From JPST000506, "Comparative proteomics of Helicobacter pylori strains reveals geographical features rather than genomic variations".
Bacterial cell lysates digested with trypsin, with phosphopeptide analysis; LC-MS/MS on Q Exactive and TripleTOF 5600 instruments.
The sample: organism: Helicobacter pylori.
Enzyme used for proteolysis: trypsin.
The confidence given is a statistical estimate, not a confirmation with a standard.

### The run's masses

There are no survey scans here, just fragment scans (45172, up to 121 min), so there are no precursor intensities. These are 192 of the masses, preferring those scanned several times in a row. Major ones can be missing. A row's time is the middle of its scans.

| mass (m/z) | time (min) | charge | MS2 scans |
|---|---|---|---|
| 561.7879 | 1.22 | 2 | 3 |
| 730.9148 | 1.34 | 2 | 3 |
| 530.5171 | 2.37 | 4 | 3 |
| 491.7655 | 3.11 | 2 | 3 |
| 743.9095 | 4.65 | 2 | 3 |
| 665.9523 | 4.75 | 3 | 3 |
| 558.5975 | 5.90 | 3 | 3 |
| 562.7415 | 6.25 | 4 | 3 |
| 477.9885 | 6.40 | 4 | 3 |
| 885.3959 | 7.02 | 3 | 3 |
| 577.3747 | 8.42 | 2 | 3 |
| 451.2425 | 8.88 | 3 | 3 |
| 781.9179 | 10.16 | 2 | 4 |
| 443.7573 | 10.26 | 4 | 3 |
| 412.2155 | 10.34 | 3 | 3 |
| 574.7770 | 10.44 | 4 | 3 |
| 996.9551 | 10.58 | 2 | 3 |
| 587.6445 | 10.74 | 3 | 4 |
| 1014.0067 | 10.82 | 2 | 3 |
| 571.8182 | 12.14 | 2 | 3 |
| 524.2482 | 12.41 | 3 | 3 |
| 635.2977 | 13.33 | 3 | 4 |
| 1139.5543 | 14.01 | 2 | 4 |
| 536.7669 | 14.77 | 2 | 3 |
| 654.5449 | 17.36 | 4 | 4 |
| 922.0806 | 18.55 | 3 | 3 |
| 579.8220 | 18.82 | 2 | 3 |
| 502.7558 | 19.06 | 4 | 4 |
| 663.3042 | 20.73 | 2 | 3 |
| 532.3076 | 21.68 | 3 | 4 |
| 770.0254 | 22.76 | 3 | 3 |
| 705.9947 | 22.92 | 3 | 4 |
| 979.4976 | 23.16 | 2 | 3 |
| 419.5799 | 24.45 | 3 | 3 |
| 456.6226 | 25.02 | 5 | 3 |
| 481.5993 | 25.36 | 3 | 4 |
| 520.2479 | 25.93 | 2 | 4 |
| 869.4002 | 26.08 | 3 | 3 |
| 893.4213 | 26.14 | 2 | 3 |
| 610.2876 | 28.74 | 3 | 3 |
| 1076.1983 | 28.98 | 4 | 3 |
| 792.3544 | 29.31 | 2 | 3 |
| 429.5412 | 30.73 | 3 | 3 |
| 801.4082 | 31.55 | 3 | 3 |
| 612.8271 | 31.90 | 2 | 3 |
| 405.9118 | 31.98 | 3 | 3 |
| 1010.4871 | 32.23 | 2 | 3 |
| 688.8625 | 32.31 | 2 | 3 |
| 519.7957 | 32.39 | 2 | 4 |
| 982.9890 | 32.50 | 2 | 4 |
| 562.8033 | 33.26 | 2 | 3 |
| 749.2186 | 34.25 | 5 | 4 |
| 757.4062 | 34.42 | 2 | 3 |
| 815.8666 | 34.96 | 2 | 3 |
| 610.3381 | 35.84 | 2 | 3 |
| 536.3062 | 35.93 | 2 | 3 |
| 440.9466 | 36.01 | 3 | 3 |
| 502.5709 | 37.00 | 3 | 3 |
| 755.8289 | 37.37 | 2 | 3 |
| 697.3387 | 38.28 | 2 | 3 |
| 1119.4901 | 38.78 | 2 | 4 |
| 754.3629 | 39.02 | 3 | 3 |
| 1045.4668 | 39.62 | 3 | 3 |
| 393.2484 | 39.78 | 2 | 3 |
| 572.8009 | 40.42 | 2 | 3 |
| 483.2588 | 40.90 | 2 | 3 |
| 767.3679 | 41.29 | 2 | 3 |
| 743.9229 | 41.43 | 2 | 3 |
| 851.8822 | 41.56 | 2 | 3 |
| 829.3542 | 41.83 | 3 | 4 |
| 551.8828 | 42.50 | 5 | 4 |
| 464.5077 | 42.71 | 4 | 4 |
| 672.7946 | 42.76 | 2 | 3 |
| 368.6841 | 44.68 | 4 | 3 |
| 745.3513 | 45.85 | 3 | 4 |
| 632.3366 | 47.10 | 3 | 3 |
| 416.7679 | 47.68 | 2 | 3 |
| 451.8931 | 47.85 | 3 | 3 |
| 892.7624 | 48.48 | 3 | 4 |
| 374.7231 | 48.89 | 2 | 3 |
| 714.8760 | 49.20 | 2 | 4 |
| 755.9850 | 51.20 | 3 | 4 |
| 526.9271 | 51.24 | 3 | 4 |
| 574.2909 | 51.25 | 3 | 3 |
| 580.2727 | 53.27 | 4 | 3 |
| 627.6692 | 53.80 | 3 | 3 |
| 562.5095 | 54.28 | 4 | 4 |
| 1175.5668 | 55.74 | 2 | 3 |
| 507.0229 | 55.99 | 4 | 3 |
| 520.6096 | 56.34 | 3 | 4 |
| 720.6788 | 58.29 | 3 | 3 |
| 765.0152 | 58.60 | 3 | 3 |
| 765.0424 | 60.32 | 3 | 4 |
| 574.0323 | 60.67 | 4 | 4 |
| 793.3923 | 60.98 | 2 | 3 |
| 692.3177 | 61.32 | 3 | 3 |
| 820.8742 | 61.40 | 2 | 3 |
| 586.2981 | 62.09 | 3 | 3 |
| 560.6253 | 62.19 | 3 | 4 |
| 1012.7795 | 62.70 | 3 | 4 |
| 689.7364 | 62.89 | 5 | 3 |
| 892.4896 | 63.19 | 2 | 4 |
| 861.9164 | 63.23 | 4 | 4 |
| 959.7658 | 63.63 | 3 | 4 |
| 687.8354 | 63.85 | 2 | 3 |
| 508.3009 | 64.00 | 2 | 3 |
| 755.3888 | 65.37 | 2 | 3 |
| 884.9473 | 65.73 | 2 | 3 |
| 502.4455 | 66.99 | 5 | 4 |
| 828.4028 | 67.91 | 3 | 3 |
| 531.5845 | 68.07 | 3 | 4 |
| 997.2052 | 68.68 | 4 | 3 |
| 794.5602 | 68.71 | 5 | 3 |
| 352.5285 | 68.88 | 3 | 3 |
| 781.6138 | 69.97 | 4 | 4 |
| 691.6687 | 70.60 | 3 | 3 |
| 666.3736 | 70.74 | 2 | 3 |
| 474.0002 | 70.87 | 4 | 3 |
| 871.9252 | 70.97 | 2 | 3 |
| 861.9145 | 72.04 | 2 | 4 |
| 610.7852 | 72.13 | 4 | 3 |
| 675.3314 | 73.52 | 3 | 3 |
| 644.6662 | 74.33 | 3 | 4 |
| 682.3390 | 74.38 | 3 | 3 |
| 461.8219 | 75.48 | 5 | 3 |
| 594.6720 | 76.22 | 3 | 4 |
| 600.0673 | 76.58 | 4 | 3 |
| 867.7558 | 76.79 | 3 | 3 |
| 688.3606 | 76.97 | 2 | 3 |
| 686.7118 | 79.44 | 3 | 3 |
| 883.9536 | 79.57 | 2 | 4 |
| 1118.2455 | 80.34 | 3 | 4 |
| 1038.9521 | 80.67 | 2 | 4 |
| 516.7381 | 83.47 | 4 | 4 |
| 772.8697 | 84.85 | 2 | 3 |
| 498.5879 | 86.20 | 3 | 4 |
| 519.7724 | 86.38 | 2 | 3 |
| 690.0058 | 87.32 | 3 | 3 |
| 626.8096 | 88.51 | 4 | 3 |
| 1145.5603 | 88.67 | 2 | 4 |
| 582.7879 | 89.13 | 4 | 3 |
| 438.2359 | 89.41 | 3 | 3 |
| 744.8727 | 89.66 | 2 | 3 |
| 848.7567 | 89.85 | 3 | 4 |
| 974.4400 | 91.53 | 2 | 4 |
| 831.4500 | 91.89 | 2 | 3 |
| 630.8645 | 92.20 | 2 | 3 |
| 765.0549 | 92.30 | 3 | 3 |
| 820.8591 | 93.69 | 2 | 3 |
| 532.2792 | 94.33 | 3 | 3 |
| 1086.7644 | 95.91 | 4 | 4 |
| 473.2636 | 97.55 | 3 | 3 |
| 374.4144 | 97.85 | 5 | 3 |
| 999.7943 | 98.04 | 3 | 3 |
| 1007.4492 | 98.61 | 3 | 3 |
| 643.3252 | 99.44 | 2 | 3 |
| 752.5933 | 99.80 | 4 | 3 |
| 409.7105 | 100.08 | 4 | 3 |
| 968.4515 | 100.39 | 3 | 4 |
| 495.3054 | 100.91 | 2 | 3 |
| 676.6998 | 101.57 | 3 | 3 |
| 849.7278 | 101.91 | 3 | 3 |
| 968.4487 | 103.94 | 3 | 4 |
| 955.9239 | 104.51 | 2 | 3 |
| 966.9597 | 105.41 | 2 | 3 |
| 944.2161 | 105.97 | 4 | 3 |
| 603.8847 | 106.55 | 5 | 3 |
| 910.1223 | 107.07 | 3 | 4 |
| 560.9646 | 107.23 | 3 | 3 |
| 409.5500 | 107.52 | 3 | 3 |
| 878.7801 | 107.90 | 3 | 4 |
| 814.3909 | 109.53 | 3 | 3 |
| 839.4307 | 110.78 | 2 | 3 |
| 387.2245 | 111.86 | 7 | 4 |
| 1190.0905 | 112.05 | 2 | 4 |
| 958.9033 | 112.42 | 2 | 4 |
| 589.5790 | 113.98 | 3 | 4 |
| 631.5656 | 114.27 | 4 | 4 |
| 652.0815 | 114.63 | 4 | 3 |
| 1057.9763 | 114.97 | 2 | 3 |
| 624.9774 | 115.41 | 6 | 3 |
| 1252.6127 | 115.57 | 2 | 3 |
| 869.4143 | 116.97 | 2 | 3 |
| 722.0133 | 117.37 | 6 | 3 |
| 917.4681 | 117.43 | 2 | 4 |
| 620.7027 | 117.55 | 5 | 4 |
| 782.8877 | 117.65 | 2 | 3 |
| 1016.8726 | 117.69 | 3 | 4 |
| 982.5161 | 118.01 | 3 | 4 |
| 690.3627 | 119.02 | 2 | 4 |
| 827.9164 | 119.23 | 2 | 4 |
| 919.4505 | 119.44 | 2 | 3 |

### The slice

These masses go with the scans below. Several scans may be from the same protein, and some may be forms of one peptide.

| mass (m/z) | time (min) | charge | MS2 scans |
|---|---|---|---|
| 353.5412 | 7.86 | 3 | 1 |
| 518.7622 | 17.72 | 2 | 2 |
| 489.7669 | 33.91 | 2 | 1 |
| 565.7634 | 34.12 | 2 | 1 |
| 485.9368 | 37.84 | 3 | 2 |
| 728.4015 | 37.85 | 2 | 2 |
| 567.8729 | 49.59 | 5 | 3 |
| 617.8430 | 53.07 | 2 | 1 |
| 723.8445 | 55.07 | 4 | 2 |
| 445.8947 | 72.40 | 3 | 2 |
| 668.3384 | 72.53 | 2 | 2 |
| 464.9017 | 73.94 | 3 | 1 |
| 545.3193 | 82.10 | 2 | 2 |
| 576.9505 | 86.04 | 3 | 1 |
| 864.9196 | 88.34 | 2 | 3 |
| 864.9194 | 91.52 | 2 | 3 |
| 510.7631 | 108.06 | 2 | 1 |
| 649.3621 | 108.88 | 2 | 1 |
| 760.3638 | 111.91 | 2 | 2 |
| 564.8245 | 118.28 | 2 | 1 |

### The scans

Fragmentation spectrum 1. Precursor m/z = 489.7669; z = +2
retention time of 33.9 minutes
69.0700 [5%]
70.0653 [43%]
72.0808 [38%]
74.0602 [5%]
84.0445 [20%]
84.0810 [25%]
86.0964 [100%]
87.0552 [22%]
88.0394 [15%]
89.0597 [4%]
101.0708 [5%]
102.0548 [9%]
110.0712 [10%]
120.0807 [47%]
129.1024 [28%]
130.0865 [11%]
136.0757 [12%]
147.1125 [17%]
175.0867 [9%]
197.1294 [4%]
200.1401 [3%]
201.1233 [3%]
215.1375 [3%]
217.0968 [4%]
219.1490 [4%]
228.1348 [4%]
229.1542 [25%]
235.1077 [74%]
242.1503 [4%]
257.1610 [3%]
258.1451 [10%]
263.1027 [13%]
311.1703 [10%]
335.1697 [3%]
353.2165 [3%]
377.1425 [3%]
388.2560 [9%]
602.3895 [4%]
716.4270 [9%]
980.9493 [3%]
Proposed peptide: DFNLTIQK
Posterior probability: 60%
Not ruled out: something unlisted (40%)
Ions assigned:
69.0700 [5%] none
70.0653 [43%] none
72.0808 [38%] none
74.0602 [5%] immonium T
84.0445 [20%] immonium Q-NH3
84.0810 [25%] immonium K-NH3
86.0964 [100%] immonium L/I
87.0552 [22%] immonium N
88.0394 [15%] a1
89.0597 [4%] none
101.0708 [5%] immonium Q
102.0548 [9%] none
110.0712 [10%] none
120.0807 [47%] immonium F
129.1024 [28%] y1-H2O
130.0865 [11%] y1-NH3
136.0757 [12%] none
147.1125 [17%] y1
175.0867 [9%] none
197.1294 [4%] int LT-H2O
200.1401 [3%] int NL-CO
201.1233 [3%] none
215.1375 [3%] int LT
217.0968 [4%] none
219.1490 [4%] none
228.1348 [4%] int NL
229.1542 [25%] none
235.1077 [74%] a2
242.1503 [4%] int IQ
257.1610 [3%] y2-H2O
258.1451 [10%] y2-NH3
263.1027 [13%] b2
311.1703 [10%] none
335.1697 [3%] none
353.2165 [3%] none
377.1425 [3%] b3
388.2560 [9%] y3
602.3895 [4%] y5
716.4270 [9%] y6
980.9493 [3%] none

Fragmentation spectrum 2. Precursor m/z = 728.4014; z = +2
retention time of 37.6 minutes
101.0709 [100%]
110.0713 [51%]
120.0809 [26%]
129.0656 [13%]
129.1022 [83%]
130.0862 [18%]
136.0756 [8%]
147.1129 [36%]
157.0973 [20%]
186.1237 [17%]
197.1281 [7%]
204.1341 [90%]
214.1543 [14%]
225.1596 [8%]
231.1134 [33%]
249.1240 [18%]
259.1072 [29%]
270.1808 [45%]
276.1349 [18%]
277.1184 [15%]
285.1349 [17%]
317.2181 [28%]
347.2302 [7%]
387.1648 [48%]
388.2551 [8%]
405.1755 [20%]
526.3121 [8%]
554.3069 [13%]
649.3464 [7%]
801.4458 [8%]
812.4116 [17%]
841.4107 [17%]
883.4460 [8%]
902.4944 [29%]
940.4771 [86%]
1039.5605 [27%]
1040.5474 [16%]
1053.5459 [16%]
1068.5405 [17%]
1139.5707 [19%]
Proposed peptide: GVLFHTDAVQAIGK
Posterior probability: 99%
Ions assigned:
101.0709 [100%] immonium Q
110.0713 [51%] immonium H
120.0809 [26%] immonium F
129.0656 [13%] none
129.1022 [83%] a2
130.0862 [18%] y1-NH3
136.0756 [8%] none
147.1129 [36%] y1
157.0973 [20%] b2
186.1237 [17%] y2-H2O
197.1281 [7%] none
204.1341 [90%] y2
214.1543 [14%] none
225.1596 [8%] none
231.1134 [33%] none
249.1240 [18%] none
259.1072 [29%] none
270.1808 [45%] b3
276.1349 [18%] none
277.1184 [15%] none
285.1349 [17%] int FH
317.2181 [28%] y3
347.2302 [7%] none
387.1648 [48%] none
388.2551 [8%] y4
405.1755 [20%] none
526.3121 [8%] a5
554.3069 [13%] b5
649.3464 [7%] none
801.4458 [8%] y8
812.4116 [17%] none
841.4107 [17%] b8
883.4460 [8%] none
902.4944 [29%] y9
940.4771 [86%] b9
1039.5605 [27%] y10
1040.5474 [16%] a10
1053.5459 [16%] none
1068.5405 [17%] b10
1139.5707 [19%] b11
Further peaks fit a co-eluting peptide: EFQIGAYSNTTVK (2+, m/z 729.37): 277.1184 is b2; 347.2302 is y3; 405.1755 is b3; 649.3464 is y6; 812.4116 is y7; 883.4460 is y8

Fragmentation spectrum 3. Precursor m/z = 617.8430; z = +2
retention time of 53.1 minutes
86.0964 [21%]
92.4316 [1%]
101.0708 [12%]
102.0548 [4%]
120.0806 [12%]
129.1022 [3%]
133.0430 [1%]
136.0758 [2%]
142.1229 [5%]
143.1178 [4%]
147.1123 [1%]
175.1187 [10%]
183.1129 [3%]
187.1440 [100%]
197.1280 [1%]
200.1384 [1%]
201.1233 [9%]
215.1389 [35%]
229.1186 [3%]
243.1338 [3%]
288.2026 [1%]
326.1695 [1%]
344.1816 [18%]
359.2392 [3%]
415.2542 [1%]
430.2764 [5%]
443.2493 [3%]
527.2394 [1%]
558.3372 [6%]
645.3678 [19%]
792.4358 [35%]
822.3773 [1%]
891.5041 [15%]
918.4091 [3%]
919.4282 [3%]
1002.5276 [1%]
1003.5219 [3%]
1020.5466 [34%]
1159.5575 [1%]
Proposed peptide: TIEVFSQAAIR
Posterior probability: 99%
Ions assigned:
86.0964 [21%] immonium L/I
92.4316 [1%] none
101.0708 [12%] immonium Q
102.0548 [4%] immonium E
120.0806 [12%] immonium F
129.1022 [3%] none
133.0430 [1%] none
136.0758 [2%] none
142.1229 [5%] none
143.1178 [4%] none
147.1123 [1%] none
175.1187 [10%] y1
183.1129 [3%] none
187.1440 [100%] a2
197.1280 [1%] b2-H2O
200.1384 [1%] none
201.1233 [9%] int EV-CO
215.1389 [35%] b2
229.1186 [3%] int EV
243.1338 [3%] int IE
288.2026 [1%] y2
326.1695 [1%] b3-H2O
344.1816 [18%] b3
359.2392 [3%] y3
415.2542 [1%] a4
430.2764 [5%] y4
443.2493 [3%] b4
527.2394 [1%] none
558.3372 [6%] y5
645.3678 [19%] y6
792.4358 [35%] y7
822.3773 [1%] none
891.5041 [15%] y8
918.4091 [3%] none
919.4282 [3%] none
1002.5276 [1%] y9-H2O
1003.5219 [3%] y9-NH3
1020.5466 [34%] y9
1159.5575 [1%] none

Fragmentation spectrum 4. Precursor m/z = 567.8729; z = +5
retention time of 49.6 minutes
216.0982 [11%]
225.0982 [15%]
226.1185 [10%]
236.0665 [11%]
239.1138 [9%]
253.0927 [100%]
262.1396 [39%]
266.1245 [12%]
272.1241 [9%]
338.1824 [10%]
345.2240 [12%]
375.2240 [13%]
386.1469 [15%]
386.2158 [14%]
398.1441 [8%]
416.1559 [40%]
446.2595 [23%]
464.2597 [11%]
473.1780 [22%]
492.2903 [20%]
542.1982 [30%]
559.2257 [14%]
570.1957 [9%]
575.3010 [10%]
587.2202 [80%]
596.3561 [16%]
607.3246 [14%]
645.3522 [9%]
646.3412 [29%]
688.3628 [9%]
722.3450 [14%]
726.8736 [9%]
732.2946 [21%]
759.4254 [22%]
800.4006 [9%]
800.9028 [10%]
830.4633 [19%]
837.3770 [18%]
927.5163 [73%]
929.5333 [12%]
Proposed peptide: DHYGNPSSLHQFGTETHPAIAEALDK
Posterior probability: 99%
Ions assigned:
216.0982 [11%] none
225.0982 [15%] a2
226.1185 [10%] none
236.0665 [11%] none
239.1138 [9%] int TH
253.0927 [100%] b2
262.1396 [39%] y2
266.1245 [12%] int HQ
272.1241 [9%] int PSS
338.1824 [10%] int SLH
345.2240 [12%] none
375.2240 [13%] y3
386.1469 [15%] none
386.2158 [14%] none
398.1441 [8%] b3-H2O
416.1559 [40%] b3
446.2595 [23%] y4
464.2597 [11%] y9 2+
473.1780 [22%] b4
492.2903 [20%] none
542.1982 [30%] none
559.2257 [14%] a5
570.1957 [9%] b5-NH3
575.3010 [10%] y5
587.2202 [80%] b5
596.3561 [16%] none
607.3246 [14%] none
645.3522 [9%] none
646.3412 [29%] y6
688.3628 [9%] none
722.3450 [14%] none
726.8736 [9%] y14 2+
732.2946 [21%] none
759.4254 [22%] y7
800.4006 [9%] y15 2+
800.9028 [10%] y15 2+ iso1
830.4633 [19%] y8
837.3770 [18%] none
927.5163 [73%] y9
929.5333 [12%] none

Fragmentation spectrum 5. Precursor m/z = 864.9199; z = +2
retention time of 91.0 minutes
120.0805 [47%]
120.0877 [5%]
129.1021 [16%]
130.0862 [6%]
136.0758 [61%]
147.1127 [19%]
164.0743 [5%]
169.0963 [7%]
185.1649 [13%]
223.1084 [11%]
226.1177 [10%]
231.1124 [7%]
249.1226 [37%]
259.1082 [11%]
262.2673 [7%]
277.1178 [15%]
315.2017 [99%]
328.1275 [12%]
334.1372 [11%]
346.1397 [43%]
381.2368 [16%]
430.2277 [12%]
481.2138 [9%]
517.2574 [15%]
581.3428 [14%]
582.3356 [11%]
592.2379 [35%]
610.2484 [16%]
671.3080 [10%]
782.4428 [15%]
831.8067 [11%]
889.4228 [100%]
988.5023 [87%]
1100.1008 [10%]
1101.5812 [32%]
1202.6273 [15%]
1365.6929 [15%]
Proposed peptide: EFSYTIVGSVESDPAK
Posterior probability: 99%
Ions assigned:
120.0805 [47%] immonium F
120.0877 [5%] none
129.1021 [16%] y1-H2O
130.0862 [6%] y1-NH3
136.0758 [61%] immonium Y
147.1127 [19%] y1
164.0743 [5%] none
169.0963 [7%] int PA
185.1649 [13%] none
223.1084 [11%] none
226.1177 [10%] none
231.1124 [7%] none
249.1226 [37%] a2
259.1082 [11%] b2-H2O
262.2673 [7%] none
277.1178 [15%] b2
315.2017 [99%] y3
328.1275 [12%] none
334.1372 [11%] none
346.1397 [43%] b3-H2O
381.2368 [16%] none
430.2277 [12%] y4
481.2138 [9%] none
517.2574 [15%] y5
581.3428 [14%] none
582.3356 [11%] none
592.2379 [35%] none
610.2484 [16%] b5-H2O
671.3080 [10%] none
782.4428 [15%] none
831.8067 [11%] none
889.4228 [100%] y9
988.5023 [87%] y10
1100.1008 [10%] none
1101.5812 [32%] y11
1202.6273 [15%] y12
1365.6929 [15%] y13

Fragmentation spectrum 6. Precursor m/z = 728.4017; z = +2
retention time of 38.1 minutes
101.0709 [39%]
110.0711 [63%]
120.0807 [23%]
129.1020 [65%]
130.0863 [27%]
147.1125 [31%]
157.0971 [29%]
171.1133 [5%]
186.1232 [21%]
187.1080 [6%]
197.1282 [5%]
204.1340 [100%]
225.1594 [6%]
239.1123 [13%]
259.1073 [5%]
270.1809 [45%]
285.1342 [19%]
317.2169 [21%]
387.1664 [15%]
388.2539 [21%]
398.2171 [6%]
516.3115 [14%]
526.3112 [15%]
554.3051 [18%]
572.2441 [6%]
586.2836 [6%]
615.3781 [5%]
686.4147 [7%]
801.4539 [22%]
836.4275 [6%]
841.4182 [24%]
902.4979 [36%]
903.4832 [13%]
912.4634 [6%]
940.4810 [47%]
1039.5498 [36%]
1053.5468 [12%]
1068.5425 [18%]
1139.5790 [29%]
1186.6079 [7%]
The same precursor as scan 2. The peaks in common include that scan's b11, y1, y2, y3, y4, y8, y9 and y10.
Proposed peptide: GVLFHTDAVQAIGK
Posterior probability: 99%
Ions assigned:
101.0709 [39%] immonium Q
110.0711 [63%] immonium H
120.0807 [23%] immonium F
129.1020 [65%] a2
130.0863 [27%] y1-NH3
147.1125 [31%] y1
157.0971 [29%] b2
171.1133 [5%] int AV
186.1232 [21%] y2-H2O
187.1080 [6%] y2-NH3
197.1282 [5%] none
204.1340 [100%] y2
225.1594 [6%] none
239.1123 [13%] int HT
259.1073 [5%] none
270.1809 [45%] b3
285.1342 [19%] int FH
317.2169 [21%] y3
387.1664 [15%] none
388.2539 [21%] y4
398.2171 [6%] int LFH
516.3115 [14%] y5
526.3112 [15%] a5
554.3051 [18%] b5
572.2441 [6%] none
586.2836 [6%] none
615.3781 [5%] y6
686.4147 [7%] y7
801.4539 [22%] y8
836.4275 [6%] none
841.4182 [24%] b8
902.4979 [36%] y9
903.4832 [13%] none
912.4634 [6%] none
940.4810 [47%] b9
1039.5498 [36%] y10
1053.5468 [12%] none
1068.5425 [18%] b10
1139.5790 [29%] b11
1186.6079 [7%] y11

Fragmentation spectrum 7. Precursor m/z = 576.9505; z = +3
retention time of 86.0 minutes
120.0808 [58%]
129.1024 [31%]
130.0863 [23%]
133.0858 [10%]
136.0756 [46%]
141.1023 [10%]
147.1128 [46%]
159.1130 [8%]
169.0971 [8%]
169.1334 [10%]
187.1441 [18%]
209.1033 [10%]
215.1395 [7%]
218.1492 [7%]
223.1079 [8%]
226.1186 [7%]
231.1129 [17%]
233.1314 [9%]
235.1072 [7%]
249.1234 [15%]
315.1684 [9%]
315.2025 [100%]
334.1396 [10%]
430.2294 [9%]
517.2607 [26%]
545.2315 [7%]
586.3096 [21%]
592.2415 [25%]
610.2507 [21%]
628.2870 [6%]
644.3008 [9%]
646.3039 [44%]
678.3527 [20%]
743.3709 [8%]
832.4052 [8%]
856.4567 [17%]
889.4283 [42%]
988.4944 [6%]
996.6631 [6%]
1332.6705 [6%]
Same neutral mass as scan 5, in a different charge state, but 5 min earlier. Recurring here: that scan's y1, y3, y4, y5, y9 and y10.
Proposed peptide: EFSYTIVGSVESDPAK
Posterior probability: 99%
Ions assigned:
120.0808 [58%] immonium F
129.1024 [31%] y1-H2O
130.0863 [23%] y1-NH3
133.0858 [10%] none
136.0756 [46%] immonium Y
141.1023 [10%] int PA-CO
147.1128 [46%] y1
159.1130 [8%] none
169.0971 [8%] int PA
169.1334 [10%] none
187.1441 [18%] int TI-CO
209.1033 [10%] none
215.1395 [7%] int TI
218.1492 [7%] y2
223.1079 [8%] none
226.1186 [7%] none
231.1129 [17%] none
233.1314 [9%] none
235.1072 [7%] int FS
249.1234 [15%] a2
315.1684 [9%] none
315.2025 [100%] y3
334.1396 [10%] none
430.2294 [9%] y4
517.2607 [26%] y5
545.2315 [7%] none
586.3096 [21%] none
592.2415 [25%] none
610.2507 [21%] b5-H2O
628.2870 [6%] y6-H2O
644.3008 [9%] none
646.3039 [44%] y6
678.3527 [20%] none
743.3709 [8%] none
832.4052 [8%] y8
856.4567 [17%] none
889.4283 [42%] y9
988.4944 [6%] y10
996.6631 [6%] none
1332.6705 [6%] none

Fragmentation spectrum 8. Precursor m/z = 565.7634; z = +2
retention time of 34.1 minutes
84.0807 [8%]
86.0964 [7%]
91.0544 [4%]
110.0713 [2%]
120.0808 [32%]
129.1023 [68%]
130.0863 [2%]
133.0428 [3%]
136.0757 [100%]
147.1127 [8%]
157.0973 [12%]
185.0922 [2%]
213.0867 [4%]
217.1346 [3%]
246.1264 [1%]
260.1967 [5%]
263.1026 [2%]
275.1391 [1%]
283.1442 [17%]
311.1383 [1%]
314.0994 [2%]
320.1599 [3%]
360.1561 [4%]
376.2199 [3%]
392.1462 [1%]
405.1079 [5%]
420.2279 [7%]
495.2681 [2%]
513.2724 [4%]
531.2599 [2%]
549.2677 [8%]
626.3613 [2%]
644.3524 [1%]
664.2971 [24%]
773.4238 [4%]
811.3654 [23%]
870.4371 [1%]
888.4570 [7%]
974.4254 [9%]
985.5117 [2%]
Proposed peptide: GVYFDEC[+57.0215]LK
Posterior probability: 99%
Ions assigned:
84.0807 [8%] immonium K-NH3
86.0964 [7%] immonium L/I
91.0544 [4%] none
110.0713 [2%] none
120.0808 [32%] immonium F
129.1023 [68%] a2
130.0863 [2%] y1-NH3
133.0428 [3%] immonium C(cam)
136.0757 [100%] immonium Y
147.1127 [8%] y1
157.0973 [12%] b2
185.0922 [2%] none
213.0867 [4%] none
217.1346 [3%] none
246.1264 [1%] none
260.1967 [5%] y2
263.1026 [2%] int FD
275.1391 [1%] y4 2+
283.1442 [17%] int YF-CO
311.1383 [1%] int YF
314.0994 [2%] none
320.1599 [3%] b3
360.1561 [4%] none
376.2199 [3%] none
392.1462 [1%] int FDE
405.1079 [5%] int DEC[+57.0215]
420.2279 [7%] y3
495.2681 [2%] none
513.2724 [4%] none
531.2599 [2%] y4-H2O
549.2677 [8%] y4
626.3613 [2%] none
644.3524 [1%] none
664.2971 [24%] y5
773.4238 [4%] none
811.3654 [23%] y6
870.4371 [1%] none
888.4570 [7%] none
974.4254 [9%] y7
985.5117 [2%] none

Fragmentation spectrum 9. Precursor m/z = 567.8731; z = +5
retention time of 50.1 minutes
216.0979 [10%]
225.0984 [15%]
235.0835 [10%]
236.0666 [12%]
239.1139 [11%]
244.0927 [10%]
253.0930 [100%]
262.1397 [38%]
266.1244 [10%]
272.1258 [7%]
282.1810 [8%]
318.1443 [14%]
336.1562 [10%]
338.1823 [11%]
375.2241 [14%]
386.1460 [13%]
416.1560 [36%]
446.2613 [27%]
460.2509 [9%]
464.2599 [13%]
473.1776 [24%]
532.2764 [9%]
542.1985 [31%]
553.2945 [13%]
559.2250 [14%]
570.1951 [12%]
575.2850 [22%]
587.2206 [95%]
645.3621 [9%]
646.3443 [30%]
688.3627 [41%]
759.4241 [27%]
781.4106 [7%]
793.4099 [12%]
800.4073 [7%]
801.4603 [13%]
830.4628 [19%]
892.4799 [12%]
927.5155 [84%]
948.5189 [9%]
The same precursor as scan 4. Recurring here: scan 4's y3, y4, y6, y7, y8, y9, y9 2+ and y15 2+.
Proposed peptide: DHYGNPSSLHQFGTETHPAIAEALDK
Posterior probability: 90%
Ions assigned:
216.0979 [10%] none
225.0984 [15%] a2
235.0835 [10%] b2-H2O
236.0666 [12%] none
239.1139 [11%] int TH
244.0927 [10%] none
253.0930 [100%] b2
262.1397 [38%] y2
266.1244 [10%] int HQ
272.1258 [7%] int PSS
282.1810 [8%] int PAI
318.1443 [14%] none
336.1562 [10%] none
338.1823 [11%] int SLH
375.2241 [14%] y3
386.1460 [13%] none
416.1560 [36%] b3
446.2613 [27%] y4
460.2509 [9%] none
464.2599 [13%] y9 2+
473.1776 [24%] b4
532.2764 [9%] none
542.1985 [31%] none
553.2945 [13%] int PAIAEA
559.2250 [14%] a5
570.1951 [12%] b5-NH3
575.2850 [22%] none
587.2206 [95%] b5
645.3621 [9%] none
646.3443 [30%] y6
688.3627 [41%] none
759.4241 [27%] y7
781.4106 [7%] none
793.4099 [12%] none
800.4073 [7%] y15 2+
801.4603 [13%] none
830.4628 [19%] y8
892.4799 [12%] none
927.5155 [84%] y9
948.5189 [9%] none

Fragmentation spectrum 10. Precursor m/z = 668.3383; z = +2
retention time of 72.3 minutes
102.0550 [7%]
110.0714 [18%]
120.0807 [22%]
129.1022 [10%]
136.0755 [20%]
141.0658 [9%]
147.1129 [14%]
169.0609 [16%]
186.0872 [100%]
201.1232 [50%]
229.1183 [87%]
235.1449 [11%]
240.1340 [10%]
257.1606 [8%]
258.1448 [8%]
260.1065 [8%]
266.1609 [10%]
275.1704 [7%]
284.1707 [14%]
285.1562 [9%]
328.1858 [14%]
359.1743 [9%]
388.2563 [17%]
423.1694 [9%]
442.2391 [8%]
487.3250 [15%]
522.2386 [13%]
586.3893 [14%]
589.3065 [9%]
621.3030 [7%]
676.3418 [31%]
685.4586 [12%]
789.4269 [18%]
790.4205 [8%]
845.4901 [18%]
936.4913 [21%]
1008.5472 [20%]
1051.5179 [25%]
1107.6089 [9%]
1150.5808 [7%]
Proposed peptide: ANVDFLSFSAHK
Posterior probability: 99%
Ions assigned:
102.0550 [7%] none
110.0714 [18%] immonium H
120.0807 [22%] immonium F
129.1022 [10%] y1-H2O
136.0755 [20%] none
141.0658 [9%] none
147.1129 [14%] y1
169.0609 [16%] b2-NH3
186.0872 [100%] b2
201.1232 [50%] int LS
229.1183 [87%] none
235.1449 [11%] none
240.1340 [10%] none
257.1606 [8%] a3
258.1448 [8%] none
260.1065 [8%] none
266.1609 [10%] y2-H2O
275.1704 [7%] none
284.1707 [14%] y2
285.1562 [9%] b3
328.1858 [14%] none
359.1743 [9%] none
388.2563 [17%] none
423.1694 [9%] none
442.2391 [8%] y4
487.3250 [15%] none
522.2386 [13%] none
586.3893 [14%] none
589.3065 [9%] y5
621.3030 [7%] none
676.3418 [31%] y6
685.4586 [12%] none
789.4269 [18%] y7
790.4205 [8%] none
845.4901 [18%] none
936.4913 [21%] y8
1008.5472 [20%] none
1051.5179 [25%] y9
1107.6089 [9%] none
1150.5808 [7%] y10

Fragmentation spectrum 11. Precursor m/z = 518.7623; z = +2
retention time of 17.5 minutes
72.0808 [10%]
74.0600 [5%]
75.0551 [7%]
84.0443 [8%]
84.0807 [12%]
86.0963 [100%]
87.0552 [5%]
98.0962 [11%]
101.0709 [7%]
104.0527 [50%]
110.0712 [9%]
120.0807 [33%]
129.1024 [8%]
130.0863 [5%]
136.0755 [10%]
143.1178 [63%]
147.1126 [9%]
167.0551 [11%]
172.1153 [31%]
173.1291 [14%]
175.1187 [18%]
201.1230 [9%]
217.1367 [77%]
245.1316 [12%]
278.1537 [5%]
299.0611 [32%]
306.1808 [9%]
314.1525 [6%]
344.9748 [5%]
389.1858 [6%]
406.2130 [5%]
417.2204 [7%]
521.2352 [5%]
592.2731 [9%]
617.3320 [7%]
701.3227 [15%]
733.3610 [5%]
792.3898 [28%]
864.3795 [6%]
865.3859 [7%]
Proposed peptide: MLSLADQMK
Posterior probability: 99%
Ions assigned:
72.0808 [10%] none
74.0600 [5%] none
75.0551 [7%] none
84.0443 [8%] immonium Q-NH3
84.0807 [12%] immonium K-NH3
86.0963 [100%] immonium L/I
87.0552 [5%] none
98.0962 [11%] none
101.0709 [7%] immonium Q
104.0527 [50%] immonium M
110.0712 [9%] none
120.0807 [33%] none
129.1024 [8%] y1-H2O
130.0863 [5%] y1-NH3
136.0755 [10%] none
143.1178 [63%] none
147.1126 [9%] y1
167.0551 [11%] none
172.1153 [31%] none
173.1291 [14%] int LS-CO
175.1187 [18%] none
201.1230 [9%] int LS
217.1367 [77%] a2
245.1316 [12%] b2
278.1537 [5%] y2
299.0611 [32%] none
306.1808 [9%] none
314.1525 [6%] b3-H2O
344.9748 [5%] none
389.1858 [6%] y3-NH3
406.2130 [5%] y3
417.2204 [7%] none
521.2352 [5%] y4
592.2731 [9%] y5
617.3320 [7%] none
701.3227 [15%] none
733.3610 [5%] none
792.3898 [28%] y7
864.3795 [6%] none
865.3859 [7%] none

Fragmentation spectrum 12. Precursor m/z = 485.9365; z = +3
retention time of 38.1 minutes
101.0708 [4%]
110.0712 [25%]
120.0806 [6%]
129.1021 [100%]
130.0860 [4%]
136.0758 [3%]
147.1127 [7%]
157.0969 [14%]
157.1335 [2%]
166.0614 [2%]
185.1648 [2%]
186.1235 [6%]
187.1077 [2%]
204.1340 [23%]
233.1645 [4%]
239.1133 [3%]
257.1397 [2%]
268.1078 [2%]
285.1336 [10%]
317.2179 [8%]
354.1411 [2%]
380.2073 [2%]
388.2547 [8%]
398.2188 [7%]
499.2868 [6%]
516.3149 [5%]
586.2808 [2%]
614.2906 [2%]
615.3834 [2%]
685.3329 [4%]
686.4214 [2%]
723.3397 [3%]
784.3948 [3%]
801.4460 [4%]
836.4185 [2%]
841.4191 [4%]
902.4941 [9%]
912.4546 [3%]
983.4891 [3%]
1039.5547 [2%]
Same neutral mass as scan 2, at another charge. The peaks in common include scan 2's b8, y1, y2, y3, y4, y8, y9 and y10.
Proposed peptide: GVLFHTDAVQAIGK
Posterior probability: 99%
Ions assigned:
101.0708 [4%] immonium Q
110.0712 [25%] immonium H
120.0806 [6%] immonium F
129.1021 [100%] a2
130.0860 [4%] y1-NH3
136.0758 [3%] none
147.1127 [7%] y1
157.0969 [14%] b2
157.1335 [2%] none
166.0614 [2%] none
185.1648 [2%] none
186.1235 [6%] y2-H2O
187.1077 [2%] y2-NH3
204.1340 [23%] y2
233.1645 [4%] none
239.1133 [3%] int HT
257.1397 [2%] int FH-CO
268.1078 [2%] none
285.1336 [10%] int FH
317.2179 [8%] y3
354.1411 [2%] int HTD
380.2073 [2%] none
388.2547 [8%] y4
398.2188 [7%] int LFH
499.2868 [6%] y5-NH3
516.3149 [5%] y5
586.2808 [2%] none
614.2906 [2%] none
615.3834 [2%] y6
685.3329 [4%] none
686.4214 [2%] y7
723.3397 [3%] none
784.3948 [3%] none
801.4460 [4%] y8
836.4185 [2%] none
841.4191 [4%] b8
902.4941 [9%] y9
912.4546 [3%] none
983.4891 [3%] none
1039.5547 [2%] y10

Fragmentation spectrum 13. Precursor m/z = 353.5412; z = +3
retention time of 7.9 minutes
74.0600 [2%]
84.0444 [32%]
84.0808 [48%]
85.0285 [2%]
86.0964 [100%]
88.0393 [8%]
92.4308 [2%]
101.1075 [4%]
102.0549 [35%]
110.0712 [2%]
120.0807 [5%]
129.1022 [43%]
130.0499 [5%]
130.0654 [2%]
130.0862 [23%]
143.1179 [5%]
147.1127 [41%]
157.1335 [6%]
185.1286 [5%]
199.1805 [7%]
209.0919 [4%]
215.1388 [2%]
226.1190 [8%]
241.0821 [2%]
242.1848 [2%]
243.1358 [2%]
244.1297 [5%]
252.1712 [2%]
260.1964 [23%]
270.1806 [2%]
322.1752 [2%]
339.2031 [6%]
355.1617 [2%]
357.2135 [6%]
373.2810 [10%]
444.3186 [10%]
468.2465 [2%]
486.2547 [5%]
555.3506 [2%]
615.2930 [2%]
Proposed peptide: DKLEEALLK
Posterior probability: 99%
Ions assigned:
74.0600 [2%] y1 2+
84.0444 [32%] immonium E-H2O
84.0808 [48%] immonium K-NH3
85.0285 [2%] none
86.0964 [100%] immonium L/I
88.0393 [8%] a1
92.4308 [2%] none
101.1075 [4%] immonium K
102.0549 [35%] immonium E
110.0712 [2%] none
120.0807 [5%] none
129.1022 [43%] y1-H2O
130.0499 [5%] none
130.0654 [2%] none
130.0862 [23%] y1-NH3
143.1179 [5%] none
147.1127 [41%] y1
157.1335 [6%] int AL-CO
185.1286 [5%] int AL
199.1805 [7%] none
209.0919 [4%] none
215.1388 [2%] int LE-CO
226.1190 [8%] b2-H2O
241.0821 [2%] none
242.1848 [2%] y2-H2O
243.1358 [2%] int LE
244.1297 [5%] b2
252.1712 [2%] none
260.1964 [23%] y2
270.1806 [2%] none
322.1752 [2%] none
339.2031 [6%] b3-H2O
355.1617 [2%] none
357.2135 [6%] b3
373.2810 [10%] y3
444.3186 [10%] y4
468.2465 [2%] b4-H2O
486.2547 [5%] b4
555.3506 [2%] y5-H2O
615.2930 [2%] b5

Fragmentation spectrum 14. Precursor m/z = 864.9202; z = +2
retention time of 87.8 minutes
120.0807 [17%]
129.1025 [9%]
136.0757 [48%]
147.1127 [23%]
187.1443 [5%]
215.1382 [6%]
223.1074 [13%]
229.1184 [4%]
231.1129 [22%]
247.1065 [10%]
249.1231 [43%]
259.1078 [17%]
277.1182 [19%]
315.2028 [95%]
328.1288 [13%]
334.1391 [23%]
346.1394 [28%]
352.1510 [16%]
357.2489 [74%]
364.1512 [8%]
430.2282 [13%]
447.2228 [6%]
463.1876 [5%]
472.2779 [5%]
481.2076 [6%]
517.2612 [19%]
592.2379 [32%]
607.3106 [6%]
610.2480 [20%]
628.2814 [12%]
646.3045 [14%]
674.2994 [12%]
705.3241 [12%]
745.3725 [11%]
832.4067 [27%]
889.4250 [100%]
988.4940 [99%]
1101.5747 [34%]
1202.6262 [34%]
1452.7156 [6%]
Same precursor as scan 5, but 3 min earlier. The peaks in common include scan 5's y1, y3, y4, y5, y9, y10, y11 and y12.
Proposed peptide: EFSYTIVGSVESDPAK
Posterior probability: 99%
Ions assigned:
120.0807 [17%] immonium F
129.1025 [9%] y1-H2O
136.0757 [48%] immonium Y
147.1127 [23%] y1
187.1443 [5%] int TI-CO
215.1382 [6%] int TI
223.1074 [13%] none
229.1184 [4%] int VE
231.1129 [22%] none
247.1065 [10%] none
249.1231 [43%] a2
259.1078 [17%] b2-H2O
277.1182 [19%] b2
315.2028 [95%] y3
328.1288 [13%] none
334.1391 [23%] int SYT-H2O
346.1394 [28%] b3-H2O
352.1510 [16%] int SYT
357.2489 [74%] none
364.1512 [8%] b3
430.2282 [13%] y4
447.2228 [6%] none
463.1876 [5%] none
472.2779 [5%] none
481.2076 [6%] none
517.2612 [19%] y5
592.2379 [32%] none
607.3106 [6%] none
610.2480 [20%] b5-H2O
628.2814 [12%] none
646.3045 [14%] y6
674.2994 [12%] none
705.3241 [12%] none
745.3725 [11%] y7
832.4067 [27%] y8
889.4250 [100%] y9
988.4940 [99%] y10
1101.5747 [34%] y11
1202.6262 [34%] y12
1452.7156 [6%] y14

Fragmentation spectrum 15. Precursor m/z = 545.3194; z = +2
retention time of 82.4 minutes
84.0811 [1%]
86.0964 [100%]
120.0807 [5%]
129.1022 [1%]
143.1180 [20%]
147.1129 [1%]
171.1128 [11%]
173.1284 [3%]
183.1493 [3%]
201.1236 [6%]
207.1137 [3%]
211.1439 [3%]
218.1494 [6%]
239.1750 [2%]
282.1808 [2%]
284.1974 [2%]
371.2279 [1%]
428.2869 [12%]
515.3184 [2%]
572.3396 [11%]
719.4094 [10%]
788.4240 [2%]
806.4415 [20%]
Proposed peptide: GLISFGSPIAK
Posterior probability: 99%
Ions assigned:
84.0811 [1%] immonium K-NH3
86.0964 [100%] immonium L/I
120.0807 [5%] immonium F
129.1022 [1%] y1-H2O
143.1180 [20%] a2
147.1129 [1%] y1
171.1128 [11%] b2
173.1284 [3%] none
183.1493 [3%] int PI-CO
201.1236 [6%] y2-NH3
207.1137 [3%] none
211.1439 [3%] int PI
218.1494 [6%] y2
239.1750 [2%] none
282.1808 [2%] int PIA
284.1974 [2%] b3
371.2279 [1%] b4
428.2869 [12%] y4
515.3184 [2%] y5
572.3396 [11%] y6
719.4094 [10%] y7
788.4240 [2%] y8-H2O
806.4415 [20%] y8

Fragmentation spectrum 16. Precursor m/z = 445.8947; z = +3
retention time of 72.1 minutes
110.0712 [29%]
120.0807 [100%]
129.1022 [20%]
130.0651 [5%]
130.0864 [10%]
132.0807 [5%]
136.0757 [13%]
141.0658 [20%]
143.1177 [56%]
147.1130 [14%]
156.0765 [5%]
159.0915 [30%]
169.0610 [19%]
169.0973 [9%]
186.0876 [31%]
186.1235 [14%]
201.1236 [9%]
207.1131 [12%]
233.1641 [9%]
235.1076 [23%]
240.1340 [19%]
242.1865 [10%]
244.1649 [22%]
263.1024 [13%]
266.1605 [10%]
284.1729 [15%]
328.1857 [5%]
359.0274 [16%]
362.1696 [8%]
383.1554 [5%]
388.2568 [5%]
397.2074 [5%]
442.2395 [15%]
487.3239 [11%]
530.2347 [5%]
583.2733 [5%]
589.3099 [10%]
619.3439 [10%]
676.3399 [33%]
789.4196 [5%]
Same neutral mass as scan 10, in a different charge state and at about the same time. Recurring here: that scan's b2, y1, y2, y4, y5, y6 and y7.
Proposed peptide: ANVDFLSFSAHK
Posterior probability: 99%
Ions assigned:
110.0712 [29%] immonium H
120.0807 [100%] immonium F
129.1022 [20%] y1-H2O
130.0651 [5%] none
130.0864 [10%] y1-NH3
132.0807 [5%] none
136.0757 [13%] none
141.0658 [20%] none
143.1177 [56%] none
147.1130 [14%] y1
156.0765 [5%] none
159.0915 [30%] none
169.0610 [19%] b2-NH3
169.0973 [9%] none
186.0876 [31%] b2
186.1235 [14%] none
201.1236 [9%] int LS
207.1131 [12%] int SF-CO
233.1641 [9%] none
235.1076 [23%] int SF
240.1340 [19%] none
242.1865 [10%] none
244.1649 [22%] none
263.1024 [13%] int DF
266.1605 [10%] y2-H2O
284.1729 [15%] y2
328.1857 [5%] none
359.0274 [16%] none
362.1696 [8%] int VDF
383.1554 [5%] b4-NH3
388.2568 [5%] none
397.2074 [5%] none
442.2395 [15%] y4
487.3239 [11%] none
530.2347 [5%] b5-NH3
583.2733 [5%] none
589.3099 [10%] y5
619.3439 [10%] none
676.3399 [33%] y6
789.4196 [5%] y7

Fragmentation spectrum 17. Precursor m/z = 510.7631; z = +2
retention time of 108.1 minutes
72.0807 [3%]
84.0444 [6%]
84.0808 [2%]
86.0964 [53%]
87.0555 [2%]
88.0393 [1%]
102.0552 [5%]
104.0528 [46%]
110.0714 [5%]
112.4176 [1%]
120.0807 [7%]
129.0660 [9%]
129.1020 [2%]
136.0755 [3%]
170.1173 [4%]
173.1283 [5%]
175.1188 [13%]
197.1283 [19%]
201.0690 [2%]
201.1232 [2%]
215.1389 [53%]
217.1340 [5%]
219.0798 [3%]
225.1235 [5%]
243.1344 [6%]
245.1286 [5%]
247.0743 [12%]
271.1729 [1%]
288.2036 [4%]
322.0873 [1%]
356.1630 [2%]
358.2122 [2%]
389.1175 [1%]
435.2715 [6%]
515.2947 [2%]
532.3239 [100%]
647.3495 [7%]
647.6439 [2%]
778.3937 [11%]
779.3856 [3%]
Proposed peptide: EIMDPFLR
Posterior probability: 99%
Ions assigned:
72.0807 [3%] none
84.0444 [6%] immonium E-H2O
84.0808 [2%] none
86.0964 [53%] immonium L/I
87.0555 [2%] none
88.0393 [1%] immonium D
102.0552 [5%] a1
104.0528 [46%] immonium M
110.0714 [5%] none
112.4176 [1%] none
120.0807 [7%] immonium F
129.0660 [9%] none
129.1020 [2%] none
136.0755 [3%] none
170.1173 [4%] none
173.1283 [5%] none
175.1188 [13%] y1
197.1283 [19%] none
201.0690 [2%] none
201.1232 [2%] none
215.1389 [53%] a2
217.1340 [5%] int PF-CO
219.0798 [3%] int MD-CO
225.1235 [5%] b2-H2O
243.1344 [6%] b2
245.1286 [5%] int PF
247.0743 [12%] int MD
271.1729 [1%] y2-NH3
288.2036 [4%] y2
322.0873 [1%] none
356.1630 [2%] b3-H2O
358.2122 [2%] int PFL
389.1175 [1%] none
435.2715 [6%] y3
515.2947 [2%] y4-NH3
532.3239 [100%] y4
647.3495 [7%] y5
647.6439 [2%] none
778.3937 [11%] y6
779.3856 [3%] none

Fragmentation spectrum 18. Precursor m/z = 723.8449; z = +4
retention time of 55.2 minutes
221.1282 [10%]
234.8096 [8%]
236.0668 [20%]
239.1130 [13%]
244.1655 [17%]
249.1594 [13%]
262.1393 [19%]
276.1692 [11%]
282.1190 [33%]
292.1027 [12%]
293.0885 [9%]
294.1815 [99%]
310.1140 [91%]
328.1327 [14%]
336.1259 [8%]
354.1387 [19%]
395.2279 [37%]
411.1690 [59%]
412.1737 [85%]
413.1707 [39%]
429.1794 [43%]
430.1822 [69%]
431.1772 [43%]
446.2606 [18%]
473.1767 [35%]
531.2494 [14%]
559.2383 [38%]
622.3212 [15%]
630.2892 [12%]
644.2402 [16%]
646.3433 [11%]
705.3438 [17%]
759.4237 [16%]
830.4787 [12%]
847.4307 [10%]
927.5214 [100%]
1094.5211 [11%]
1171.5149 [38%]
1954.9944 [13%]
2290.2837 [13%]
Proposed peptide: [+57.0215]-DHYGNPSSLHQFGTETHPAIAEALDK
Posterior probability: 20%
Not ruled out: DH[+57.0215]YGNPSSLHQFGTETHPAIAEALDK (15%); something unlisted (65%)
These differ only in where the modification sits.
Ions assigned for the first candidate:
221.1282 [10%] none
234.8096 [8%] none
236.0668 [20%] none
239.1130 [13%] none
244.1655 [17%] none
249.1594 [13%] none
262.1393 [19%] y2
276.1692 [11%] none
282.1190 [33%] a2
292.1027 [12%] b2-H2O
293.0885 [9%] none
294.1815 [99%] none
310.1140 [91%] b2
328.1327 [14%] none
336.1259 [8%] none
354.1387 [19%] none
395.2279 [37%] none
411.1690 [59%] none
412.1737 [85%] none
413.1707 [39%] none
429.1794 [43%] none
430.1822 [69%] none
431.1772 [43%] none
446.2606 [18%] y4
473.1767 [35%] b3
531.2494 [14%] none
559.2383 [38%] none
622.3212 [15%] none
630.2892 [12%] none
644.2402 [16%] b5
646.3433 [11%] y6
705.3438 [17%] none
759.4237 [16%] y7
830.4787 [12%] none
847.4307 [10%] none
927.5214 [100%] y9
1094.5211 [11%] none
1171.5149 [38%] none
1954.9944 [13%] none
2290.2837 [13%] none

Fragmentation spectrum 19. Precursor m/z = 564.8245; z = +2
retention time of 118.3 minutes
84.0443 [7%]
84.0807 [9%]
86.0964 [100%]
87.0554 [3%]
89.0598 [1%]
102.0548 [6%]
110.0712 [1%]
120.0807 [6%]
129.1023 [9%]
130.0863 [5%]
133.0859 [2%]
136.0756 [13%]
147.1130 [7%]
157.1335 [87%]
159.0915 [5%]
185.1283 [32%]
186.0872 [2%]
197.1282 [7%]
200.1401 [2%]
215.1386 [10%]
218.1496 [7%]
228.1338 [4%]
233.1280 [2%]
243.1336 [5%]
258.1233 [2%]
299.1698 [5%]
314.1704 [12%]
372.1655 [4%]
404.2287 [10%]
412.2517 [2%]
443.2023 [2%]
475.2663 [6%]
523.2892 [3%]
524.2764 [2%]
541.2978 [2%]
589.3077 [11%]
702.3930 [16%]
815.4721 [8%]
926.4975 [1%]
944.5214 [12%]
Proposed peptide: AIEILNAWAK
Posterior probability: 99%
Ions assigned:
84.0443 [7%] immonium E-H2O
84.0807 [9%] immonium K-NH3
86.0964 [100%] immonium L/I
87.0554 [3%] immonium N
89.0598 [1%] none
102.0548 [6%] immonium E
110.0712 [1%] none
120.0807 [6%] none
129.1023 [9%] y1-H2O
130.0863 [5%] y1-NH3
133.0859 [2%] none
136.0756 [13%] none
147.1130 [7%] y1
157.1335 [87%] a2
159.0915 [5%] immonium W
185.1283 [32%] b2
186.0872 [2%] int NA
197.1282 [7%] none
200.1401 [2%] y2-H2O
215.1386 [10%] int IE-CO
218.1496 [7%] y2
228.1338 [4%] int LN
233.1280 [2%] none
243.1336 [5%] int IE
258.1233 [2%] int AW
299.1698 [5%] int LNA
314.1704 [12%] b3
372.1655 [4%] int NAW
404.2287 [10%] y3
412.2517 [2%] int ILNA
443.2023 [2%] int NAWA
475.2663 [6%] y4
523.2892 [3%] none
524.2764 [2%] none
541.2978 [2%] none
589.3077 [11%] y5
702.3930 [16%] y6
815.4721 [8%] y7
926.4975 [1%] none
944.5214 [12%] y8

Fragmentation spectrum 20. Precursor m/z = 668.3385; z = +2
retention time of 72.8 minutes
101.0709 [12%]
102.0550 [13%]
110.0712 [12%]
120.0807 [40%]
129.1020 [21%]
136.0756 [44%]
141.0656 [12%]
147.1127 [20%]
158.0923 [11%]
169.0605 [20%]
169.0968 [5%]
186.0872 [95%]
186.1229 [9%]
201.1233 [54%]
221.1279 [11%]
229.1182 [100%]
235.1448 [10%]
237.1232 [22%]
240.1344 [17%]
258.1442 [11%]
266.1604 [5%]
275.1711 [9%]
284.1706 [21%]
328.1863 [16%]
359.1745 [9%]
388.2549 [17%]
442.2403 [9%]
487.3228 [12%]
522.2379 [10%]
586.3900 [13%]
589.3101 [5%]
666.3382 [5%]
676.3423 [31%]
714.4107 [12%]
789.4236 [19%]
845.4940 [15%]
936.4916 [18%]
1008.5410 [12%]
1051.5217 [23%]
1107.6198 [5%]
The same neutral mass as scan 16, in a different charge state. The peaks in common include that scan's b2, y1, y2, y4, y5, y6 and y7.
Proposed peptide: ANVDFLSFSAHK
Posterior probability: 99%
Ions assigned:
101.0709 [12%] none
102.0550 [13%] none
110.0712 [12%] immonium H
120.0807 [40%] immonium F
129.1020 [21%] y1-H2O
136.0756 [44%] none
141.0656 [12%] none
147.1127 [20%] y1
158.0923 [11%] a2
169.0605 [20%] b2-NH3
169.0968 [5%] none
186.0872 [95%] b2
186.1229 [9%] none
201.1233 [54%] int LS
221.1279 [11%] none
229.1182 [100%] none
235.1448 [10%] none
237.1232 [22%] none
240.1344 [17%] none
258.1442 [11%] none
266.1604 [5%] y2-H2O
275.1711 [9%] none
284.1706 [21%] y2
328.1863 [16%] none
359.1745 [9%] none
388.2549 [17%] none
442.2403 [9%] y4
487.3228 [12%] none
522.2379 [10%] none
586.3900 [13%] none
589.3101 [5%] y5
666.3382 [5%] none
676.3423 [31%] y6
714.4107 [12%] none
789.4236 [19%] y7
845.4940 [15%] none
936.4916 [18%] y8
1008.5410 [12%] none
1051.5217 [23%] y9
1107.6198 [5%] none

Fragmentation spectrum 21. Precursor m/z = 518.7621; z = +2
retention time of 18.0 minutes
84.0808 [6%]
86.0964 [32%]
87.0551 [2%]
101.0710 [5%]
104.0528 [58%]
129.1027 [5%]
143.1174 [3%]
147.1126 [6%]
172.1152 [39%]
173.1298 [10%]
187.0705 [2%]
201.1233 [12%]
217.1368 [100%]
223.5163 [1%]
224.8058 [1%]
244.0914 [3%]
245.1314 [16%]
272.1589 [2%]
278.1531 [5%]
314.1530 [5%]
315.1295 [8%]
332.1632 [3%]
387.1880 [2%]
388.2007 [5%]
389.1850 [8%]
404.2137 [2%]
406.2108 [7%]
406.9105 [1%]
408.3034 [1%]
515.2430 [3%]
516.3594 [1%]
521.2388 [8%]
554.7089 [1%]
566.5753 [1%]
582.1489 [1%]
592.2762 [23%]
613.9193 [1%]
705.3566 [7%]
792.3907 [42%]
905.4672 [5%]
Same precursor as scan 11. Shared peaks include scan 11's b2, y1, y2, y3, y4, y5 and y7.
Proposed peptide: MLSLADQMK
Posterior probability: 99%
Ions assigned:
84.0808 [6%] immonium K-NH3
86.0964 [32%] immonium L/I
87.0551 [2%] none
101.0710 [5%] immonium Q
104.0528 [58%] immonium M
129.1027 [5%] y1-H2O
143.1174 [3%] none
147.1126 [6%] y1
172.1152 [39%] none
173.1298 [10%] int LS-CO
187.0705 [2%] int AD
201.1233 [12%] int LS
217.1368 [100%] a2
223.5163 [1%] none
224.8058 [1%] none
244.0914 [3%] int DQ
245.1314 [16%] b2
272.1589 [2%] int SLA
278.1531 [5%] y2
314.1530 [5%] b3-H2O
315.1295 [8%] int ADQ
332.1632 [3%] b3
387.1880 [2%] int SLAD
388.2007 [5%] y3-H2O
389.1850 [8%] y3-NH3
404.2137 [2%] none
406.2108 [7%] y3
406.9105 [1%] none
408.3034 [1%] none
515.2430 [3%] none
516.3594 [1%] none
521.2388 [8%] y4
554.7089 [1%] none
566.5753 [1%] none
582.1489 [1%] none
592.2762 [23%] y5
613.9193 [1%] none
705.3566 [7%] y6
792.3907 [42%] y7
905.4672 [5%] y8

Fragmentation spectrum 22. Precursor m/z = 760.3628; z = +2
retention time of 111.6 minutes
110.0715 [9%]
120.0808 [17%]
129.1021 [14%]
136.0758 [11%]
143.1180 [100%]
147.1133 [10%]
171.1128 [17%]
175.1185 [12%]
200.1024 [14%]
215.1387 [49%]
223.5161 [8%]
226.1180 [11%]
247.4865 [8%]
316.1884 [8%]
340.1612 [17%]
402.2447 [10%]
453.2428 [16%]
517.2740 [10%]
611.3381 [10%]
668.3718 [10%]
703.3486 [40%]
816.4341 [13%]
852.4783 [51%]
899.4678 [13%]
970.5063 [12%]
Proposed peptide: GIEGEAM[+15.9949]LWDLNR
Posterior probability: 99%
Ions assigned:
110.0715 [9%] none
120.0808 [17%] none
129.1021 [14%] none
136.0758 [11%] none
143.1180 [100%] a2
147.1133 [10%] none
171.1128 [17%] b2
175.1185 [12%] y1
200.1024 [14%] none
215.1387 [49%] none
223.5161 [8%] none
226.1180 [11%] none
247.4865 [8%] none
316.1884 [8%] none
340.1612 [17%] none
402.2447 [10%] y3
453.2428 [16%] none
517.2740 [10%] y4
611.3381 [10%] none
668.3718 [10%] none
703.3486 [40%] y5
816.4341 [13%] y6
852.4783 [51%] none
899.4678 [13%] y7-CH4SO
970.5063 [12%] y8-CH4SO

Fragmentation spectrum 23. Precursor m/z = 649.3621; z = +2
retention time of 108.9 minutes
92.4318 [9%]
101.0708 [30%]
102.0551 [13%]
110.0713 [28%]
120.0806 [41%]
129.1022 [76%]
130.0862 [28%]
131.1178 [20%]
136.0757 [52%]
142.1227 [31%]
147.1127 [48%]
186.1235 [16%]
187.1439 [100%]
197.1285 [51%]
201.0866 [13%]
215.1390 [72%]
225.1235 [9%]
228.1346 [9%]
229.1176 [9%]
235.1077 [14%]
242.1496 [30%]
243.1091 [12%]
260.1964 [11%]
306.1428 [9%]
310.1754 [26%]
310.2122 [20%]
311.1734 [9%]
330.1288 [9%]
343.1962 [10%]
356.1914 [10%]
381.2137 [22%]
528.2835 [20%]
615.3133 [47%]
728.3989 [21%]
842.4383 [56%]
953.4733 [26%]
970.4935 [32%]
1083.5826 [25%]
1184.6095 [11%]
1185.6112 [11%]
Proposed peptide: ITLQNISFAYK
Posterior probability: 99%
Ions assigned:
92.4318 [9%] none
101.0708 [30%] immonium Q
102.0551 [13%] none
110.0713 [28%] none
120.0806 [41%] immonium F
129.1022 [76%] y1-H2O
130.0862 [28%] y1-NH3
131.1178 [20%] none
136.0757 [52%] immonium Y
142.1227 [31%] none
147.1127 [48%] y1
186.1235 [16%] none
187.1439 [100%] a2
197.1285 [51%] b2-H2O
201.0866 [13%] none
215.1390 [72%] b2
225.1235 [9%] none
228.1346 [9%] int NI
229.1176 [9%] none
235.1077 [14%] int SF
242.1496 [30%] int LQ
243.1091 [12%] int QN
260.1964 [11%] none
306.1428 [9%] int SFA
310.1754 [26%] y2
310.2122 [20%] b3-H2O
311.1734 [9%] none
330.1288 [9%] none
343.1962 [10%] int TLQ
356.1914 [10%] y6-NH3 2+
381.2137 [22%] y3
528.2835 [20%] y4
615.3133 [47%] y5
728.3989 [21%] y6
842.4383 [56%] y7
953.4733 [26%] y8-NH3
970.4935 [32%] y8
1083.5826 [25%] y9
1184.6095 [11%] none
1185.6112 [11%] none

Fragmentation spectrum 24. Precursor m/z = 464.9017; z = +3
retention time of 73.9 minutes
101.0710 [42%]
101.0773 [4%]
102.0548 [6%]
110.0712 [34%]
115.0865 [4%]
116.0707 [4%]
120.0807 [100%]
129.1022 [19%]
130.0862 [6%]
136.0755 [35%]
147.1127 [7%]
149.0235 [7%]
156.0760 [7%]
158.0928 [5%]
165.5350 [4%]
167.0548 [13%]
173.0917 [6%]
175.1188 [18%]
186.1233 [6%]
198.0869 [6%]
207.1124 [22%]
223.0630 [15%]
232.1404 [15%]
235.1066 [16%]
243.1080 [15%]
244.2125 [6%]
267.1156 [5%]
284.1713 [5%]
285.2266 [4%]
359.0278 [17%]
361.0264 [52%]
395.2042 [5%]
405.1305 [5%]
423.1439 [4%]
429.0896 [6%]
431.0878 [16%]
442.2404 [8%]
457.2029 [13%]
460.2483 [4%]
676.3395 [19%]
Relative to scan 20, the neutral mass is about 57.02 Da heavier. Shared peaks include scan 20's y1, y2, y4 and y6. Shifted by that mass: scan 20's b2 to 243.1080.
Proposed peptide: [+57.0215]-ANVDFLSFSAHK
Posterior probability: 70%
Not ruled out: something unlisted (30%)
Ions assigned:
101.0710 [42%] a1
101.0773 [4%] none
102.0548 [6%] none
110.0712 [34%] immonium H
115.0865 [4%] none
116.0707 [4%] none
120.0807 [100%] immonium F
129.1022 [19%] y1-H2O
130.0862 [6%] y1-NH3
136.0755 [35%] none
147.1127 [7%] y1
149.0235 [7%] none
156.0760 [7%] none
158.0928 [5%] none
165.5350 [4%] none
167.0548 [13%] none
173.0917 [6%] none
175.1188 [18%] none
186.1233 [6%] none
198.0869 [6%] none
207.1124 [22%] int SF-CO
223.0630 [15%] none
232.1404 [15%] none
235.1066 [16%] int SF
243.1080 [15%] b2
244.2125 [6%] none
267.1156 [5%] none
284.1713 [5%] y2
285.2266 [4%] none
359.0278 [17%] none
361.0264 [52%] none
395.2042 [5%] none
405.1305 [5%] none
423.1439 [4%] none
429.0896 [6%] none
431.0878 [16%] none
442.2404 [8%] y4
457.2029 [13%] b4
460.2483 [4%] none
676.3395 [19%] y6

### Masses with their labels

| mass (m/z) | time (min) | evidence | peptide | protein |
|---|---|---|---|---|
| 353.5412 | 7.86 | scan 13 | DKLEEALLK | iscS |
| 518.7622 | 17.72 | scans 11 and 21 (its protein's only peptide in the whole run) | MLSLADQMK | hopZ (rests on one peptide) |
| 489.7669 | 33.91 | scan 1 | DFNLTIQK (uncertain) | ABC transporter ATP-binding protein (A0AAE7TRM7), if the peptide is right |
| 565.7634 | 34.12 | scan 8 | GVYFDEC[+57.0215]LK | iscS |
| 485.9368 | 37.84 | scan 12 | GVLFHTDAVQAIGK | iscS |
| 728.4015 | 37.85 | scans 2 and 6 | GVLFHTDAVQAIGK | iscS |
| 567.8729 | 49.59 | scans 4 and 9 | DHYGNPSSLHQFGTETHPAIAEALDK | iscS |
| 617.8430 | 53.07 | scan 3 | TIEVFSQAAIR | a variant or close relative of iscS |
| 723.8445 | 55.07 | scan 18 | [+57.0215]-DHYGNPSSLHQFGTETHPAIAEALDK (only a guess) | iscS, if the peptide is right |
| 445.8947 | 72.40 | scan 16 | ANVDFLSFSAHK | iscS |
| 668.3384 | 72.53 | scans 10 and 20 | ANVDFLSFSAHK | iscS |
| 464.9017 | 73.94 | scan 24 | [+57.0215]-ANVDFLSFSAHK (uncertain) | iscS, if the peptide is right |
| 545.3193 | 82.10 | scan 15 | GLISFGSPIAK | greA |
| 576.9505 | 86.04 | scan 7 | EFSYTIVGSVESDPAK | greA |
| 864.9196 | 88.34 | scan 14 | EFSYTIVGSVESDPAK | greA |
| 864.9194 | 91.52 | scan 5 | EFSYTIVGSVESDPAK | greA |
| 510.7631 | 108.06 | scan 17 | EIMDPFLR | iscS |
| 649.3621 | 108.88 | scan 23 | ITLQNISFAYK | ABC transporter ATP-binding protein (A0AAE7TRM7) |
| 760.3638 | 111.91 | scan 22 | GIEGEAM[+15.9949]LWDLNR | iscS |
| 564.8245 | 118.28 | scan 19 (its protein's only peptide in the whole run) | AIEILNAWAK | Alginate lyase (A0A2A6YM26) (rests on one peptide) |

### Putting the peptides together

- Scans 2, 3, 4, 6, 8, 9, 10, 12, 13, 16, 17, 20 and 22: 8 peptides of Cysteine desulfurase IscS (iscS, Q9ZML2) or of its close relatives. Scans 18 and 24 may belong here too.
- Scans 5, 7, 14 and 15: 2 peptides of Transcription elongation factor GreA (greA, P64275). These scans cover residues 101-127 of its 164 residues.